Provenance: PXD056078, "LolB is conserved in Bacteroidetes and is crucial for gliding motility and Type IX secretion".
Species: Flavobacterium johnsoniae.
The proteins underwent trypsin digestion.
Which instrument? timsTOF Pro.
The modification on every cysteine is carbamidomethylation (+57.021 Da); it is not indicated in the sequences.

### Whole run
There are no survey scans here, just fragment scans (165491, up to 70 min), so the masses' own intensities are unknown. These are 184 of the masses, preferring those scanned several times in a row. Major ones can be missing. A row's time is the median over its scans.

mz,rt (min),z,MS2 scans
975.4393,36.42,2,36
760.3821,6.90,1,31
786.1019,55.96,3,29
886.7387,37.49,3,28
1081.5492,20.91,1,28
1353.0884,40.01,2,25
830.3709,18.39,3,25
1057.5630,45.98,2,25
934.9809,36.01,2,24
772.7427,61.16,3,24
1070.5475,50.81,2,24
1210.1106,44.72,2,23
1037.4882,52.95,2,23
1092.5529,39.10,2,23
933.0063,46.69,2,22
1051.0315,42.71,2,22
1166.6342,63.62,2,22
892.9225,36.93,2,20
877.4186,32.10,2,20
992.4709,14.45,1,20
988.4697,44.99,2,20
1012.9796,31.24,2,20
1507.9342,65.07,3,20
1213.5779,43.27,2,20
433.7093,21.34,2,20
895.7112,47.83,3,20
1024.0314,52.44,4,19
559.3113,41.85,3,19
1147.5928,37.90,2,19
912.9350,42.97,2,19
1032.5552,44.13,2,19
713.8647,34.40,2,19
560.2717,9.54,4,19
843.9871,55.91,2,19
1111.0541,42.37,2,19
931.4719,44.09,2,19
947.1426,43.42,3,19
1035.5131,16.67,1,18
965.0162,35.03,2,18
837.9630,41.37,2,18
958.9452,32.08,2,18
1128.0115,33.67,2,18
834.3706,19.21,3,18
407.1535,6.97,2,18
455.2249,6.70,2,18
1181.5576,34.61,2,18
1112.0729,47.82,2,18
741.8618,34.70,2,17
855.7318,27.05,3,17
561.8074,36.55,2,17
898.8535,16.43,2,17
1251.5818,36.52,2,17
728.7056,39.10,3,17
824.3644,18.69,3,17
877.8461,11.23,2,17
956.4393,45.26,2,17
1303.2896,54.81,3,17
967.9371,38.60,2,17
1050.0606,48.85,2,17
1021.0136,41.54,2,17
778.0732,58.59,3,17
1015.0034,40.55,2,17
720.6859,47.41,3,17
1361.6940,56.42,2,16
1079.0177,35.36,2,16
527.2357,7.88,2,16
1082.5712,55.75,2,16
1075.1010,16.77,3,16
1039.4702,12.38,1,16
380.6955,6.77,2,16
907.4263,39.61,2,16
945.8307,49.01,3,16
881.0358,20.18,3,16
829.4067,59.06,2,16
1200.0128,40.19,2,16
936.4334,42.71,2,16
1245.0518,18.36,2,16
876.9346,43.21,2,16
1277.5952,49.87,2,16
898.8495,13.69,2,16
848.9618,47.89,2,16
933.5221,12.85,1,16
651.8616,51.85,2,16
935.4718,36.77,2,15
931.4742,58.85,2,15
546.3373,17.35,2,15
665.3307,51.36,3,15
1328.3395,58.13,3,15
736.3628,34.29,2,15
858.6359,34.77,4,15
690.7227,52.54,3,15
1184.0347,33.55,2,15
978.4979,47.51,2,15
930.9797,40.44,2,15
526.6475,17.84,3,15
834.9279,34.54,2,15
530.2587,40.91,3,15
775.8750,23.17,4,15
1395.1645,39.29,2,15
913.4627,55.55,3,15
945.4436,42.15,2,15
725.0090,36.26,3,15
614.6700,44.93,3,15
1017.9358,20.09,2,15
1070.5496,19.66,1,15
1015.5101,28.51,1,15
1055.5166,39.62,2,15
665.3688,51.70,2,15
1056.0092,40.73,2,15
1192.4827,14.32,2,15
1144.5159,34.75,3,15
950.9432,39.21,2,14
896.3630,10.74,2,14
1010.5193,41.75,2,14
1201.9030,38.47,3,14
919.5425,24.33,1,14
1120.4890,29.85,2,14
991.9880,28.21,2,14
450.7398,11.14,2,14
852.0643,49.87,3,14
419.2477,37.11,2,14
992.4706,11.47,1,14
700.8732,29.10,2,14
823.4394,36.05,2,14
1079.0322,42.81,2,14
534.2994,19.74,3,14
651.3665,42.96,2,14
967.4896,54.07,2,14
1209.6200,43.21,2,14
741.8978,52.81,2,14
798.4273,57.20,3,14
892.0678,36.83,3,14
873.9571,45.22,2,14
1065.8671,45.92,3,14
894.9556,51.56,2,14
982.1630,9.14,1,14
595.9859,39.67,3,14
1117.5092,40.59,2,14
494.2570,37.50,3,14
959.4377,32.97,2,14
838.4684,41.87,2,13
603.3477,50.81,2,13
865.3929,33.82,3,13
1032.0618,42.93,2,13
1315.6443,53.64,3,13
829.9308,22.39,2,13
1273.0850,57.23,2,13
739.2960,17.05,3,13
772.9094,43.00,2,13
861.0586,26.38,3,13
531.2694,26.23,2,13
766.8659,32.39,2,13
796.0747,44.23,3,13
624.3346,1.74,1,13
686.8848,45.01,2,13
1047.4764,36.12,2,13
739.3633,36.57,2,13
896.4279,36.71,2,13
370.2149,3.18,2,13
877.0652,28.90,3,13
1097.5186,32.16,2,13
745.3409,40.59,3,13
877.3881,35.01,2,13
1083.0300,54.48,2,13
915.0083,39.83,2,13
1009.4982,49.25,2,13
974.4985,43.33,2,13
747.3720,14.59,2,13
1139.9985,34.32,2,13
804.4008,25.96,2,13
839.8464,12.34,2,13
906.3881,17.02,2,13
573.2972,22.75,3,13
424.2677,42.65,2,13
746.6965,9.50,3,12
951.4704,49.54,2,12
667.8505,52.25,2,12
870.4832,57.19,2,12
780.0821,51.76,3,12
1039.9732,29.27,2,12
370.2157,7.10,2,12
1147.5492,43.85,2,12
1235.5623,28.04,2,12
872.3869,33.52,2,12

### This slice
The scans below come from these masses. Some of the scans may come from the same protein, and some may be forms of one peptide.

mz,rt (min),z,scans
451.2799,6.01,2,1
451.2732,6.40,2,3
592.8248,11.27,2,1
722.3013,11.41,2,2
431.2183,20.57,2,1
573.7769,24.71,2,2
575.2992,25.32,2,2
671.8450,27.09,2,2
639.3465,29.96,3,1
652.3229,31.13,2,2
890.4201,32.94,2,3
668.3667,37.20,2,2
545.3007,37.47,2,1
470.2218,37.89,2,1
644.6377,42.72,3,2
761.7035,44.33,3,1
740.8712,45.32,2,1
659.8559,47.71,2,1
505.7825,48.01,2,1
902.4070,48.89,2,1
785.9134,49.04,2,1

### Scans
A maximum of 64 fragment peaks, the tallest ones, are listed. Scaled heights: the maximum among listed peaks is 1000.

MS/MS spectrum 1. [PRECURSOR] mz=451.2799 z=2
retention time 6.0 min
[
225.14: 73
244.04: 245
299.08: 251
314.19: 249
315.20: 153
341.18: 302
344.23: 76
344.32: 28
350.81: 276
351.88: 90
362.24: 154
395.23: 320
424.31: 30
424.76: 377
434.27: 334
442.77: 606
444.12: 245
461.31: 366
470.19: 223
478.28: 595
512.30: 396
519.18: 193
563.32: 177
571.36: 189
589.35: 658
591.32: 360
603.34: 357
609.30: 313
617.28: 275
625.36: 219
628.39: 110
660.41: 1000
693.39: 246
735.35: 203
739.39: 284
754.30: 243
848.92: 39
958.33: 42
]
Interpretation: QLAQVSKK
Assignment confidence: 90%
Lower-ranked matches: -
From: Scramblase (SAMN05444388_102618, A0A1M5JN72)
Matched peaks:
ion	m/z
VSK internal	315.20
y3-H2O	344.23
y3	362.24
precursor-NH3^2	442.77
y4	461.31
y5-H2O	571.36
y6	660.41

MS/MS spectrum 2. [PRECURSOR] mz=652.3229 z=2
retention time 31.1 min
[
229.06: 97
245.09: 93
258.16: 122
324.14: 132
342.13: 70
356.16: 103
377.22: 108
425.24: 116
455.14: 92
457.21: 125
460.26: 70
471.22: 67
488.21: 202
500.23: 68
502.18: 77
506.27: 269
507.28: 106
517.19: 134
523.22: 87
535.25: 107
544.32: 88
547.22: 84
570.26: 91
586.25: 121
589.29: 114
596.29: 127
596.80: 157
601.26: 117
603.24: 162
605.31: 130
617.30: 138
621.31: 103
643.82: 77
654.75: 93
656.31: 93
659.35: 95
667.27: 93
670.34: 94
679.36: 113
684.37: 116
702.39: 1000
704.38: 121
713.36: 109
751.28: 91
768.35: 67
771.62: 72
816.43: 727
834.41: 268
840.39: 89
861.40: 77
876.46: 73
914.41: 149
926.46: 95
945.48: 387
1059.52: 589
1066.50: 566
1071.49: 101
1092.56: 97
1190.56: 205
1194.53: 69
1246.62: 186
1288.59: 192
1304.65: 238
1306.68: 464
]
Interpretation: IMNENPVEVMK
Assignment confidence: 99%
Lower-ranked matches: -
From: PfkB domain protein (Fjoh_4043, A5FCM4)
Matched peaks:
ion	m/z
y3	377.22
PVEV internal	425.24
y4	506.27
precursor-NH3^2	643.82
y6-H2O	684.37
y6	702.39
y7	816.43
y8	945.48
y9	1059.52
y10	1190.56

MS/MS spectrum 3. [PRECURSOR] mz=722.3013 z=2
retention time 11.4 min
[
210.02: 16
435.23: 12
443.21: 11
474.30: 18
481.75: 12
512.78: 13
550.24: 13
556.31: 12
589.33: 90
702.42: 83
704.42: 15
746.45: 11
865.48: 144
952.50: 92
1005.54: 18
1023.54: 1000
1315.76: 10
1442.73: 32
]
Interpretation: not identified

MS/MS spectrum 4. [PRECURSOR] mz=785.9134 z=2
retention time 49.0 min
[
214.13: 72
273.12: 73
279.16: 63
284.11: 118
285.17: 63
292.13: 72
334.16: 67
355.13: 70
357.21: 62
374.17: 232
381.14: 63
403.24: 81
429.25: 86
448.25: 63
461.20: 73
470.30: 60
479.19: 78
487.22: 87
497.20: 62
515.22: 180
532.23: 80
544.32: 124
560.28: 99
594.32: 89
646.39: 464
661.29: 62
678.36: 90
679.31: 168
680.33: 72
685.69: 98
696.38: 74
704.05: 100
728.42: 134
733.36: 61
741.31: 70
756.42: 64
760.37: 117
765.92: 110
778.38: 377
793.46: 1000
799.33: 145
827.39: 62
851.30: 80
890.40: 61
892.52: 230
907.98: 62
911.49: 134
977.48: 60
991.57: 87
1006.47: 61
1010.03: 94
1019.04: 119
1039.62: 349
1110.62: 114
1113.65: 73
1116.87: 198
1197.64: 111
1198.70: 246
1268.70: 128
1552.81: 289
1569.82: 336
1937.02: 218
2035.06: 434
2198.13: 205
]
Interpretation: TSNASAFVFGSLITR
Assignment confidence: 99%
Lower-ranked matches: -
From: PfkB domain protein (Fjoh_4043, A5FCM4)
Matched peaks:
ion	m/z
SNA internal	273.12
FGS internal	292.13
b4	374.17
b5	461.20
b6	532.23
y6	646.39
b7-H2O	661.29
b7	679.31
b8-H2O	760.37
b8	778.38
y7	793.46
y8	892.52
y10	1110.62
y12	1268.70

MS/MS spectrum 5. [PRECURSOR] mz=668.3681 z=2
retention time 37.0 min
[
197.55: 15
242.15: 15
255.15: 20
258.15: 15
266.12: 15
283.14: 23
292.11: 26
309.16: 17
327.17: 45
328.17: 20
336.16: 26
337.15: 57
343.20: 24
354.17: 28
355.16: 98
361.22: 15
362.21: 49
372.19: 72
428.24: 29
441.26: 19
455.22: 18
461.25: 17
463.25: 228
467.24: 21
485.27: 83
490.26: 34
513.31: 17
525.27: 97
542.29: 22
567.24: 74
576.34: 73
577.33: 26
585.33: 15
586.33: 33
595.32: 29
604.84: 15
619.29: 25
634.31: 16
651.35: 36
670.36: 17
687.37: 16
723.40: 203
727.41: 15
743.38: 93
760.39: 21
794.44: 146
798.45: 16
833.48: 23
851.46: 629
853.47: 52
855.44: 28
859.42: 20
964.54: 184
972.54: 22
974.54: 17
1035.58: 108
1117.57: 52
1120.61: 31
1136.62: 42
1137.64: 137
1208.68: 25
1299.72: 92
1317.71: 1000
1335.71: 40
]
Interpretation: QATALGAFITSQK
Assignment confidence: 99%
Lower-ranked matches: -
From: PfkB domain protein (Fjoh_4043, A5FCM4)
Matched peaks:
ion	m/z
y2-NH3	258.15
b3-H2O	283.14
b4-H2O	354.17
b4-NH3	355.16
y3	362.21
b4	372.19
y4	463.25
b5	485.27
b6-NH3	525.27
b6	542.29
y5	576.34
b7-H2O	595.32
y6	723.40
b8-NH3	743.38
b8	760.39
y7	794.44
y8	851.46
y9	964.54
b10	974.54
y10	1035.58
y11	1136.62

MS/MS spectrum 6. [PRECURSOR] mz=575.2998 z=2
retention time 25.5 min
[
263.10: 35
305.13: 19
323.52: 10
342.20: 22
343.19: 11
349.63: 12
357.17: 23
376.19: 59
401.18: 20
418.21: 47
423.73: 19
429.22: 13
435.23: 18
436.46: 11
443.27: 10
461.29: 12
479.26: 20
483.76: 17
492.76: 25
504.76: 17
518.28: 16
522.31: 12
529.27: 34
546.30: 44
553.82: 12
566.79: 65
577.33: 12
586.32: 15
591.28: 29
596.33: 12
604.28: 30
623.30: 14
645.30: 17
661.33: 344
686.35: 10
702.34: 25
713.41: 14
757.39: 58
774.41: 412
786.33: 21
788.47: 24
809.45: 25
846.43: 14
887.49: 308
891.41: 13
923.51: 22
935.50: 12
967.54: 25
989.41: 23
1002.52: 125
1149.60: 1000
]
Interpretation: FDILDKNER
Assignment confidence: 99%
Lower-ranked matches: -
From: Scramblase (SAMN05444388_102618, A0A1M5JN72)
Matched peaks:
ion	m/z
b2	263.10
DIL internal	342.20
b3	376.19
y3-NH3	401.18
y3	418.21
b7^2	423.73
y8-H2O^2	492.76
y4-NH3	529.27
y4	546.30
precursor-NH3^2	566.79
y5	661.33
y6-NH3	757.39
y6	774.41
b7	846.43
y7	887.49
y8	1002.52
precursor	1149.60

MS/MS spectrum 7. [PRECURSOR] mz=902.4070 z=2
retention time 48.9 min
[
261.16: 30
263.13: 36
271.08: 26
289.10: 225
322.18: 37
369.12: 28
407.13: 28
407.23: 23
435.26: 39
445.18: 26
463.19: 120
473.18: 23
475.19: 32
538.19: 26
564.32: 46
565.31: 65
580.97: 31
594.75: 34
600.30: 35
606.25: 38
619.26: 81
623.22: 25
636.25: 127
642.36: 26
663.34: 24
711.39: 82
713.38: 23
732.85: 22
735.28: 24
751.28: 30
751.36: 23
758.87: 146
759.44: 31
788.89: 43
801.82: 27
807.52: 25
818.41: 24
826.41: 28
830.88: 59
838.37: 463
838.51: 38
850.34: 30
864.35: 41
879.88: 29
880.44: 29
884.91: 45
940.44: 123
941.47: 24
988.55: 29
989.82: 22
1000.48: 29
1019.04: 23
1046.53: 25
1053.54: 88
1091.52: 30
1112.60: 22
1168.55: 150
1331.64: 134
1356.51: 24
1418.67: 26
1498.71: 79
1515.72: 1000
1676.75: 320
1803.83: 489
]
Interpretation: GACPSYDLNDFELFR
Assignment confidence: 99%
Lower-ranked matches: -
From: PfkB domain protein (Fjoh_4043, A5FCM4)
Matched peaks:
ion	m/z
b3	289.10
y2	322.18
a5	445.18
b5	473.18
y4	564.32
b6	636.25
y5	711.39
b7	751.28
y6	826.41
y13^2	838.37
b8	864.35
y7	940.44
y8	1053.54
y9	1168.55
y10	1331.64
y11	1418.67
y12	1515.72

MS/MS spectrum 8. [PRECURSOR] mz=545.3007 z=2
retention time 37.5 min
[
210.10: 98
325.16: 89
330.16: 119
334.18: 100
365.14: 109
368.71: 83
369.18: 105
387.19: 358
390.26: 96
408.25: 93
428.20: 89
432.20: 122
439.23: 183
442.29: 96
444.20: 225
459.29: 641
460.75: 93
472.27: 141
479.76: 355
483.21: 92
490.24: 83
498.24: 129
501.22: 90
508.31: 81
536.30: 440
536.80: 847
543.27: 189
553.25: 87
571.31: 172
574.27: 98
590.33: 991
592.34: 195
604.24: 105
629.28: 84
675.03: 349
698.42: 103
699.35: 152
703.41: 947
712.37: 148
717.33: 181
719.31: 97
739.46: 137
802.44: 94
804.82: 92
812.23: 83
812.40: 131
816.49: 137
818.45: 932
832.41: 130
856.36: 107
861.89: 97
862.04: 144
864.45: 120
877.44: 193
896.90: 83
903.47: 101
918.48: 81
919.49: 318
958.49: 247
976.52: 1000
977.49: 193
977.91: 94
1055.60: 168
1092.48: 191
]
Interpretation: LGTDLMAQLK
Assignment confidence: 99%
Lower-ranked matches: -
From: PfkB domain protein (Fjoh_4043, A5FCM4)
Matched peaks:
ion	m/z
b4	387.19
y4	459.29
y9-H2O^2	479.76
precursor-H2O^2	536.30
y5	590.33
y6	703.41
b8-H2O	812.40
y7	818.45
y8	919.49
y9-H2O	958.49
y9	976.52

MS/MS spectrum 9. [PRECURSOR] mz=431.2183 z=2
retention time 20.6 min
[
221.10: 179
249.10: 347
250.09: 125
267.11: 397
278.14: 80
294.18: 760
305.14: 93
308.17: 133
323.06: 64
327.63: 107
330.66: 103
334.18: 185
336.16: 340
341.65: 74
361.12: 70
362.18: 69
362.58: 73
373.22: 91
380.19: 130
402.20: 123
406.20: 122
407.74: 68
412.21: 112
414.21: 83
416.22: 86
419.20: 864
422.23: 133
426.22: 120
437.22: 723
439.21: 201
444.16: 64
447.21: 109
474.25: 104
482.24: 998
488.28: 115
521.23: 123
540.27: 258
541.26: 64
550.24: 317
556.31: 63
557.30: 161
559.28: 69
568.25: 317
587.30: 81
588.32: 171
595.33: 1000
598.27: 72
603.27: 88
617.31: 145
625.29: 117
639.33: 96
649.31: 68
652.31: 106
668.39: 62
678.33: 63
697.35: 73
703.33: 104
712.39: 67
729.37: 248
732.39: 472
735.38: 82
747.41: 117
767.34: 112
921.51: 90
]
Interpretation: EHIGMFK
Assignment confidence: 99%
Lower-ranked matches: -
From: Scramblase (SAMN05444388_102618, A0A1M5JN72)
Matched peaks:
ion	m/z
b2-H2O	249.10
b2	267.11
y2	294.18
b3-H2O	362.18
b3	380.19
b4-H2O	419.20
b4	437.22
HIGM internal	439.21
y4	482.24
b5-H2O	550.24
b5	568.25
y5	595.33
y6	732.39

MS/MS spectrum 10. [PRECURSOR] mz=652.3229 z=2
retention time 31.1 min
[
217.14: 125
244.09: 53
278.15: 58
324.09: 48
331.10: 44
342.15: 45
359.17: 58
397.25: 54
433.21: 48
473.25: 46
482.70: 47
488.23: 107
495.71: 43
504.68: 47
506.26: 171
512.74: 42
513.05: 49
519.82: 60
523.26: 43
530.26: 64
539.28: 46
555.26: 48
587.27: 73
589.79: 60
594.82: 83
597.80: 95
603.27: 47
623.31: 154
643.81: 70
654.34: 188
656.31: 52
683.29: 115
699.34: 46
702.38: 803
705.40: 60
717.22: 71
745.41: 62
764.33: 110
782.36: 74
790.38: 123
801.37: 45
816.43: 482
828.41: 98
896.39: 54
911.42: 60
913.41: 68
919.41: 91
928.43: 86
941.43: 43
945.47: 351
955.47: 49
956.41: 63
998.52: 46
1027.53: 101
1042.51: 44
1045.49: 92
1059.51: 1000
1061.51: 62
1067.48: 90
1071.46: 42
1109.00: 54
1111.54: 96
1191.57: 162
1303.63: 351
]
The same precursor as scan 2 and at about the same time. The peaks in common include scan 2's y4, y6, y7, y8 and y9.
Interpretation: IMNENPVEVMK
Assignment confidence: 99%
Lower-ranked matches: -
From: PfkB domain protein (Fjoh_4043, A5FCM4)
Matched peaks:
ion	m/z
a2	217.14
NE internal	244.09
y2	278.15
b3-NH3	342.15
b3	359.17
y4	506.26
y9^2	530.26
y10-NH3^2	587.27
precursor-NH3^2	643.81
y6	702.38
y7	816.43
y8-NH3	928.43
y8	945.47
y9-NH3	1042.51
y9	1059.51
precursor	1303.63

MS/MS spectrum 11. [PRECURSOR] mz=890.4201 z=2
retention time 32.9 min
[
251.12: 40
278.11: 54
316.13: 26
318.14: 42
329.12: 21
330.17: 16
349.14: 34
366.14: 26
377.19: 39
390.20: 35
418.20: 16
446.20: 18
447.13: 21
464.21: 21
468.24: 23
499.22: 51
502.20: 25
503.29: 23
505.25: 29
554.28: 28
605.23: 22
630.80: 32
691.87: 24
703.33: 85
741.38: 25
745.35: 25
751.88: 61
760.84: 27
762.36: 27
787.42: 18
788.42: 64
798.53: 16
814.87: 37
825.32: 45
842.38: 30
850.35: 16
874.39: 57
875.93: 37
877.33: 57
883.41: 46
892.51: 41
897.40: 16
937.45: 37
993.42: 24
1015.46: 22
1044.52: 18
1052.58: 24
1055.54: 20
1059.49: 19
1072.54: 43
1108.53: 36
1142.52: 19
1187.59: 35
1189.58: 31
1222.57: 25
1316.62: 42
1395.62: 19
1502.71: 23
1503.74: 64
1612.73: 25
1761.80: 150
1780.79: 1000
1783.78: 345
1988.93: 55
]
Interpretation: NYVSEDDAVHFIQDK
Assignment confidence: 90%
Lower-ranked matches: -
From: PfkB domain protein (Fjoh_4043, A5FCM4)
Matched peaks:
ion	m/z
b2	278.11
y3	390.20
b4-H2O	446.20
b4	464.21
y4	503.29
y6	787.42
b8-NH3	877.33
b9	993.42
y9	1072.54
y10	1187.59
y11	1316.62
y13	1502.71

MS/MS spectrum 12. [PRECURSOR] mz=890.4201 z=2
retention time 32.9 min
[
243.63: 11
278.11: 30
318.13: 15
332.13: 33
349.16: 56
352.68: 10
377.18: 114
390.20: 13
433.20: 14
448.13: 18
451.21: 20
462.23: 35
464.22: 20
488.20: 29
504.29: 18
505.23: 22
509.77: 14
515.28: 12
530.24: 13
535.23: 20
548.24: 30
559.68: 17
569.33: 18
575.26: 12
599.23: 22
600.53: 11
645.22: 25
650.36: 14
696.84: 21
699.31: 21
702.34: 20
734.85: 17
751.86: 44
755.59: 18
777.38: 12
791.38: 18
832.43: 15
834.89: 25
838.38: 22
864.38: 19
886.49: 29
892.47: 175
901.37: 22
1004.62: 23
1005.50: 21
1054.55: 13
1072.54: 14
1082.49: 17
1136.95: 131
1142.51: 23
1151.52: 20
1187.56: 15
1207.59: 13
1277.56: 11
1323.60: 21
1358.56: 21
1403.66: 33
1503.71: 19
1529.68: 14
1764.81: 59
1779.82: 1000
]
The same precursor as scan 11 and at about the same time. The peaks in common include scan 11's b2, b4, y3 and y9.
Interpretation: NYVSEDDAVHFIQDK
Assignment confidence: 90%
Lower-ranked matches: -
From: PfkB domain protein (Fjoh_4043, A5FCM4)
Matched peaks:
ion	m/z
b2	278.11
b3	377.18
y3	390.20
b4	464.22
b5-H2O	575.26
y5	650.36
y12^2	702.34
y13^2	751.86
y7	886.49
y9-H2O	1054.55
y9	1072.54
y10	1187.56
b11	1277.56
y12	1403.66
precursor	1779.82

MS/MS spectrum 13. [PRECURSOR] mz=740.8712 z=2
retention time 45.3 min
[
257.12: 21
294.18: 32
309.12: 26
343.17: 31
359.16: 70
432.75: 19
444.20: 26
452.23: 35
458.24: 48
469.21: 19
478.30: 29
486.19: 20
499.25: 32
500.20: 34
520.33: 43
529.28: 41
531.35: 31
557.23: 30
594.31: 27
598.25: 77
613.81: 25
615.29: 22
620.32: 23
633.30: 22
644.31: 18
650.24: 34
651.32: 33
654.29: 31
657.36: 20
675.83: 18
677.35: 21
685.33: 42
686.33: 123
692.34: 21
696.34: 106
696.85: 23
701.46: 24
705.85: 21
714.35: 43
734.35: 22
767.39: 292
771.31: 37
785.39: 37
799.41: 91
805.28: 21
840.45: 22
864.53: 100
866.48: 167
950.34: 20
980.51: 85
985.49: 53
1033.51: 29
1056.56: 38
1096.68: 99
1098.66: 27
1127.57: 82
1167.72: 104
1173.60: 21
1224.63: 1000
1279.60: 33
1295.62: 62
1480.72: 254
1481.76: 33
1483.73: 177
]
Interpretation: AGGAPFNVAYNLMR
Assignment confidence: 90%
Lower-ranked matches: -
From: PfkB domain protein (Fjoh_4043, A5FCM4)
Matched peaks:
ion	m/z
b4	257.12
PFNV internal	458.24
PFNVA internal	529.28
b7-NH3	598.25
b7	615.29
PFNVAY internal	692.34
y5	696.34
b8	714.35
y6	767.39
b9	785.39
y8	980.51
y9	1127.57
y10	1224.63

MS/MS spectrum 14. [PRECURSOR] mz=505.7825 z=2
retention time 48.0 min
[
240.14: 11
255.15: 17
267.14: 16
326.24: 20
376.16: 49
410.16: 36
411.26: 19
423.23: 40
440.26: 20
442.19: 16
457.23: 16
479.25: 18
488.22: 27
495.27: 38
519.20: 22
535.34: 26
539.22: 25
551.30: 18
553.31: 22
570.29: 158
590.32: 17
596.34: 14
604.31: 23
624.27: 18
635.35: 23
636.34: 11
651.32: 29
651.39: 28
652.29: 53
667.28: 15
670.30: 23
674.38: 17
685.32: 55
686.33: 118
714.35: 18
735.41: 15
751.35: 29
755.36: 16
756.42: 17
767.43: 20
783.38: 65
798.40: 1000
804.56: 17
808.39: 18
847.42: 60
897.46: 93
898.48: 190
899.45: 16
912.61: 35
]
Interpretation: LVLDFFEK
Assignment confidence: 99%
Lower-ranked matches: -
From: PfkB domain protein (Fjoh_4043, A5FCM4)
Matched peaks:
ion	m/z
b3	326.24
y3	423.23
DFFE internal	539.22
y4	570.29
y5	685.32
b6	735.41
y6	798.40
y7	897.46

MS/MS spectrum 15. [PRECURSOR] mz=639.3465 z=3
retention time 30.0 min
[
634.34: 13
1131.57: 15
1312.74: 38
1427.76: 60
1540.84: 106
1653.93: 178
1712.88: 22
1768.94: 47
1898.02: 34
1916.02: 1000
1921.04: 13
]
Compared with scan 6, the neutral mass is about 766.43 Da heavier. Moved by the same mass: scan 6's y4 to 1312.74 (y12 here), y5 to 1427.76 (y13 here), y6 to 1540.84 (y14 here), y7 to 1653.93 (y15 here), y8 to 1768.94 (y16 here).
Interpretation: FDILDKNERPAATLQGK
Assignment confidence: 90%
Lower-ranked matches: -
From: Scramblase (SAMN05444388_102618, A0A1M5JN72)
Matched peaks:
ion	m/z
b9	1131.57
y12	1312.74
y13	1427.76
y14	1540.84
y15	1653.93
b15	1712.88
y16	1768.94
precursor	1916.02

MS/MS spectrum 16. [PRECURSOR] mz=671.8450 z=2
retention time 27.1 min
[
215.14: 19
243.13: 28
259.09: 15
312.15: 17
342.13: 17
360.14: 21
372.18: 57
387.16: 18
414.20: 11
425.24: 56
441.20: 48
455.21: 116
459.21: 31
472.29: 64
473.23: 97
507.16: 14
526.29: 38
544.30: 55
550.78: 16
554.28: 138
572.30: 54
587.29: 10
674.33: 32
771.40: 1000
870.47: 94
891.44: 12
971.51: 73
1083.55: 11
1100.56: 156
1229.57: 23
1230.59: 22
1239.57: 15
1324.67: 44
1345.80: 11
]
Interpretation: IEETVPSDSPLR
Assignment confidence: 90%
Lower-ranked matches: -
From: Scramblase (SAMN05444388_102618, A0A1M5JN72)
Matched peaks:
ion	m/z
a2	215.14
b2	243.13
EE internal	259.09
EET-H2O internal	342.13
EET internal	360.14
b3	372.18
b4-H2O	455.21
EETV internal	459.21
y4	472.29
b4	473.23
a5	544.30
y10^2	550.78
b5-H2O	554.28
b5	572.30
y7	771.40
y8	870.47
y9	971.51
y10-NH3	1083.55
y10	1100.56

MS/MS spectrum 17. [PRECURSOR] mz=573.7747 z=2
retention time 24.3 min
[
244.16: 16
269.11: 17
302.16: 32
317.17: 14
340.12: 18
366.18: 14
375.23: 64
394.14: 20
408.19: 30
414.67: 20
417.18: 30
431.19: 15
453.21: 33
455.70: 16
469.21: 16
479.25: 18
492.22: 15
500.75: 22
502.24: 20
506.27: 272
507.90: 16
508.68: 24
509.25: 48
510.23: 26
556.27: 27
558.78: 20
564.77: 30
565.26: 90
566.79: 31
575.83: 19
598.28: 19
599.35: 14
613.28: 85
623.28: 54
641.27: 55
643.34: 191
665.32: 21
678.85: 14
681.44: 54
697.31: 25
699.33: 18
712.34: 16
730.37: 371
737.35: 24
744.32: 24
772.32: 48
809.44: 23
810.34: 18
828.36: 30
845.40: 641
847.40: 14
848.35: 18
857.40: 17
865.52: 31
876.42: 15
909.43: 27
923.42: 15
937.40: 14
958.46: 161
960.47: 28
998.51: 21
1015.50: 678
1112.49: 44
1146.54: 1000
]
Interpretation: MGIDSHMISR
Assignment confidence: 99%
Lower-ranked matches: -
From: PfkB domain protein (Fjoh_4043, A5FCM4)
Matched peaks:
ion	m/z
HM internal	269.11
b3	302.16
DSH internal	340.12
y3	375.23
b4	417.18
IDSH internal	453.21
y4	506.27
precursor-H2O^2	564.77
precursor-NH3^2	565.26
a6	613.28
b6	641.27
y5	643.34
y6	730.37
a7	744.32
b7	772.32
y7-NH3	828.36
y7	845.40
y8	958.46
y9	1015.50
precursor	1146.54

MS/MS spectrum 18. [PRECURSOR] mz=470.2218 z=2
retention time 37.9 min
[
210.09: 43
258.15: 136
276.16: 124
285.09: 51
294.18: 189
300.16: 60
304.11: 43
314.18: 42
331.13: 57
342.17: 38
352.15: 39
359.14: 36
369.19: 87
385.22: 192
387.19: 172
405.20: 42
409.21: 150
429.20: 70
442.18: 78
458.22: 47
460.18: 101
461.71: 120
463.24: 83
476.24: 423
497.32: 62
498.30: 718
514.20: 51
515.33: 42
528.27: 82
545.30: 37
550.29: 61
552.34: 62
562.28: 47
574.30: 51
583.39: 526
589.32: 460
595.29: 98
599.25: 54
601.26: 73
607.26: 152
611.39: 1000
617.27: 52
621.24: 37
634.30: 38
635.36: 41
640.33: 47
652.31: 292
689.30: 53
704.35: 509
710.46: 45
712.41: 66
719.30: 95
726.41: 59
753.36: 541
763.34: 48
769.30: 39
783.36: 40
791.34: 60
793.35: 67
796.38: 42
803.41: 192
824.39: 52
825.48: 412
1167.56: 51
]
Interpretation: WTGWDFK
Assignment confidence: 98%
Lower-ranked matches: -
From: Scramblase (SAMN05444388_102618, A0A1M5JN72)
Matched peaks:
ion	m/z
y2	294.18
y3	409.21
precursor-NH3^2	461.71
y4	595.29
y5-H2O	634.30
y5	652.31
y6	753.36

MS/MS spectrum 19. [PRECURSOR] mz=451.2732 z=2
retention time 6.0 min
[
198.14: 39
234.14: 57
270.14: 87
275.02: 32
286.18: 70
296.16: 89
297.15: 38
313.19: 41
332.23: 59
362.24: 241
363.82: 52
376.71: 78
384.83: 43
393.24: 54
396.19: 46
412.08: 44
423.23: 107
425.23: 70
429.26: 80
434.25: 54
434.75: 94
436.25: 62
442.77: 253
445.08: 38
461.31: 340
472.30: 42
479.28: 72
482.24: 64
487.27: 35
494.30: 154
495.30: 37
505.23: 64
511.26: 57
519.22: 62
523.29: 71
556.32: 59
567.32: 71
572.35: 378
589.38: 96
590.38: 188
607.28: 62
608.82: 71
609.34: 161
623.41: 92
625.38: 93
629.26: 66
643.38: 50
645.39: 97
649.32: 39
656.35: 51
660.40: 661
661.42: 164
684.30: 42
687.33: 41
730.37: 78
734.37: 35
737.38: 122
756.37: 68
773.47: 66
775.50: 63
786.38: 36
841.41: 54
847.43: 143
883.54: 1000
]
Same precursor as scan 1 and at about the same time. The peaks in common include that scan's y3, y4 and y6.
Interpretation: QLAQVSKK
Assignment confidence: 90%
Lower-ranked matches: -
From: Scramblase (SAMN05444388_102618, A0A1M5JN72)
Matched peaks:
ion	m/z
y5-H2O^2	286.18
b3-NH3	296.16
b3	313.19
y3	362.24
b4-H2O	423.23
precursor-NH3^2	442.77
y4	461.31
b5-NH3	523.29
y5-NH3	572.35
y5	589.38
b6-H2O	609.34
y6-NH3	643.38
y6	660.40
y7	773.47

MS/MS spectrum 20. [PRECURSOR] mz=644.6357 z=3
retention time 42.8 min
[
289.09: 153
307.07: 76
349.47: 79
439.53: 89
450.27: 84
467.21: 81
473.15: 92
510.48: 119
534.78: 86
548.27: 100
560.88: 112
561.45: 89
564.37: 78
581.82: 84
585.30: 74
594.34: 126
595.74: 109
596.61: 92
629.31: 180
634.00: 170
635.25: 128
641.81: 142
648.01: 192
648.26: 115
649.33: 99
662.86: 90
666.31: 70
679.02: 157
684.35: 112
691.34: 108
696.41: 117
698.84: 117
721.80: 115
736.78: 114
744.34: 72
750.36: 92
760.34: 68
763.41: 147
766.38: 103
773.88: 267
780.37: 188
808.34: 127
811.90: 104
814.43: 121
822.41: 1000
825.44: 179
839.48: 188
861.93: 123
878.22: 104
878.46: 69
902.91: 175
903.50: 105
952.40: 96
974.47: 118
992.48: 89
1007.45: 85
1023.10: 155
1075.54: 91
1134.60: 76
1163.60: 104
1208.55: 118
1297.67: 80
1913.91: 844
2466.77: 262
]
Against scan 7, the neutral mass is about 128.09 Da heavier. Shared peaks include scan 7's b3. Shifted by that mass: scan 7's y2 to 450.27 (y3 here), y5 to 839.48 (y6 here).
Interpretation: GACPSYDLNDFELFRK
Assignment confidence: 90%
Lower-ranked matches: -
From: PfkB domain protein (Fjoh_4043, A5FCM4)
Matched peaks:
ion	m/z
b3	289.09
y3	450.27
y8^2	534.78
y12^2	773.88
y13^2	822.41
y6	839.48
y9-H2O	1163.60

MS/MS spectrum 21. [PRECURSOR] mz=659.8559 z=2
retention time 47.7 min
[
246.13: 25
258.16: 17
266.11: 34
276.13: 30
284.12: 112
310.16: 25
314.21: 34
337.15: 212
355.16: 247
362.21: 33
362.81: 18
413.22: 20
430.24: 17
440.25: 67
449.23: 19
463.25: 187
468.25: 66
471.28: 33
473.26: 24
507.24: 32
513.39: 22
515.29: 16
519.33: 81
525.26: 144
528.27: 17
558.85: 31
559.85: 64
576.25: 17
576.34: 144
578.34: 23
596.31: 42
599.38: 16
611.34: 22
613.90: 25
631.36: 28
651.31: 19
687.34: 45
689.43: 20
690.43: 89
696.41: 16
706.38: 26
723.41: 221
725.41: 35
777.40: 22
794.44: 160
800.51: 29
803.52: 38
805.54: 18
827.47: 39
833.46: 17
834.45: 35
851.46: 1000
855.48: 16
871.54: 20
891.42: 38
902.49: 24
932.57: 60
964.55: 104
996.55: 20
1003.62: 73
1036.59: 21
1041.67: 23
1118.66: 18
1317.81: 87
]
Relative to scan 5, this peptide measures about 17.02 Da lighter. Recurring here: scan 5's y3, y4, y5, y6, y7, y8 and y9. Shifted by that mass: that scan's b4 to 355.16, b5 to 468.25, b6 to 525.26.
Interpretation: (pyro)-QATALGAFITSQK
Assignment confidence: 99%
Lower-ranked matches: -
From: PfkB domain protein (Fjoh_4043, A5FCM4)
Matched peaks:
ion	m/z
b3-H2O	266.11
GAF internal	276.13
b3	284.12
b4-H2O	337.15
b4	355.16
y3	362.21
a5	440.25
y4	463.25
b5	468.25
b6	525.26
y5	576.34
b7	596.31
y6-NH3	706.38
y6	723.41
y7-NH3	777.40
y7	794.44
y8-H2O	833.46
y8	851.46
y9	964.55

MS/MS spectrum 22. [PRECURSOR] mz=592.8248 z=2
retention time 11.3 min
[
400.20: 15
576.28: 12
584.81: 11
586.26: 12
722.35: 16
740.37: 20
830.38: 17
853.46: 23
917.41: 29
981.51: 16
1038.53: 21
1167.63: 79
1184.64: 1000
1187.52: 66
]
Interpretation: NERPAATLQGK
Assignment confidence: 90%
Lower-ranked matches: -
From: Scramblase (SAMN05444388_102618, A0A1M5JN72)
Matched peaks:
ion	m/z
b3	400.20
b7	740.37
b8	853.46
b9	981.51
b10	1038.53
precursor	1184.64

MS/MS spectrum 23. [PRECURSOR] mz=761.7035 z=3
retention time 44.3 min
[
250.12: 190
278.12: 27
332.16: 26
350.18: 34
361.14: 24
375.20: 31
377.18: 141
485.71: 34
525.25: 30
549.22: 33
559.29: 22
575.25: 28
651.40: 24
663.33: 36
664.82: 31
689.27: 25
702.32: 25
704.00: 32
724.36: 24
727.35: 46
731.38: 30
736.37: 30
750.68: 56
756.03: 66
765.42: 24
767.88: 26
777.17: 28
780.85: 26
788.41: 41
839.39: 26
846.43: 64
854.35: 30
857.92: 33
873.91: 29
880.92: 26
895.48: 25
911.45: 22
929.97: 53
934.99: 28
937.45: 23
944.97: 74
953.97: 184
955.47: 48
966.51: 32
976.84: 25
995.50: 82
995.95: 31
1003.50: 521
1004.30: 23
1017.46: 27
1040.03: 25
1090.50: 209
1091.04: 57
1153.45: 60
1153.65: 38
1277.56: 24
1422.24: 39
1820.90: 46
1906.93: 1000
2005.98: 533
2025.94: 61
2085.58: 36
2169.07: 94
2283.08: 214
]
Relative to scan 12, the neutral mass is about 503.26 Da heavier. Recurring here: that scan's b2, b3 and b11. Moved by the same mass, divided by the ion's charge: that scan's y12 to 1906.93 (y16 here), y12^2 to 953.97 (y16^2 here), y13^2 to 1003.50 (y17^2 here).
Interpretation: NYVSEDDAVHFIQDKFDIK
Assignment confidence: 90%
Lower-ranked matches: -
From: PfkB domain protein (Fjoh_4043, A5FCM4)
Matched peaks:
ion	m/z
a2	250.12
b2	278.12
b3	377.18
b5-H2O	575.25
precursor-NH3^3	756.03
y6	765.42
y13^2	788.41
y16-H2O^2	944.97
y16^2	953.97
y17^2	1003.50
b11	1277.56
y16	1906.93
y17	2005.98
y18	2169.07

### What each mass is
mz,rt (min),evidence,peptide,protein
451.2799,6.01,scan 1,QLAQVSKK,Scramblase (A0A1M5JN72)
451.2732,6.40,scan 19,QLAQVSKK,Scramblase (A0A1M5JN72)
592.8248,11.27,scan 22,NERPAATLQGK,Scramblase (A0A1M5JN72)
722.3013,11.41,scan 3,unknown,-
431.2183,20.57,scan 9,EHIGMFK,Scramblase (A0A1M5JN72)
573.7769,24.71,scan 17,MGIDSHMISR,PfkB domain protein (A5FCM4)
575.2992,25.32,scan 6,FDILDKNER,Scramblase (A0A1M5JN72)
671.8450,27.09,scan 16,IEETVPSDSPLR,Scramblase (A0A1M5JN72)
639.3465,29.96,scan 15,FDILDKNERPAATLQGK,Scramblase (A0A1M5JN72)
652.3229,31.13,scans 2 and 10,IMNENPVEVMK,PfkB domain protein (A5FCM4)
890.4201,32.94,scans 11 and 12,NYVSEDDAVHFIQDK,PfkB domain protein (A5FCM4)
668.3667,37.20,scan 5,QATALGAFITSQK,PfkB domain protein (A5FCM4)
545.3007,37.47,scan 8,LGTDLMAQLK,PfkB domain protein (A5FCM4)
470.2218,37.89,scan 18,WTGWDFK,Scramblase (A0A1M5JN72)
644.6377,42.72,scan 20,GACPSYDLNDFELFRK,PfkB domain protein (A5FCM4)
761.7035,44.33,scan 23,NYVSEDDAVHFIQDKFDIK,PfkB domain protein (A5FCM4)
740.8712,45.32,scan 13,AGGAPFNVAYNLMR,PfkB domain protein (A5FCM4)
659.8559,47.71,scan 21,(pyro)-QATALGAFITSQK,PfkB domain protein (A5FCM4)
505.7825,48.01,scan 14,LVLDFFEK,PfkB domain protein (A5FCM4)
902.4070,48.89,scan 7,GACPSYDLNDFELFR,PfkB domain protein (A5FCM4)
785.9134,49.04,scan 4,TSNASAFVFGSLITR,PfkB domain protein (A5FCM4)

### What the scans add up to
- Scans 1, 6, 9, 15, 16, 18, 19 and 22: 7 peptides of Scramblase (SAMN05444388_102618, A0A1M5JN72). These scans cover residues 14-20, 112-135, 142-149 and 168-179 of its 195 residues.
- Scans 2, 4, 5, 7, 8, 10, 11, 12, 13, 14, 17, 20, 21 and 23: 11 peptides of PfkB domain protein (Fjoh_4043, A5FCM4). These scans cover residues 27-50, 56-65, 118-132, 185-211 and 259-298 of its 303 residues.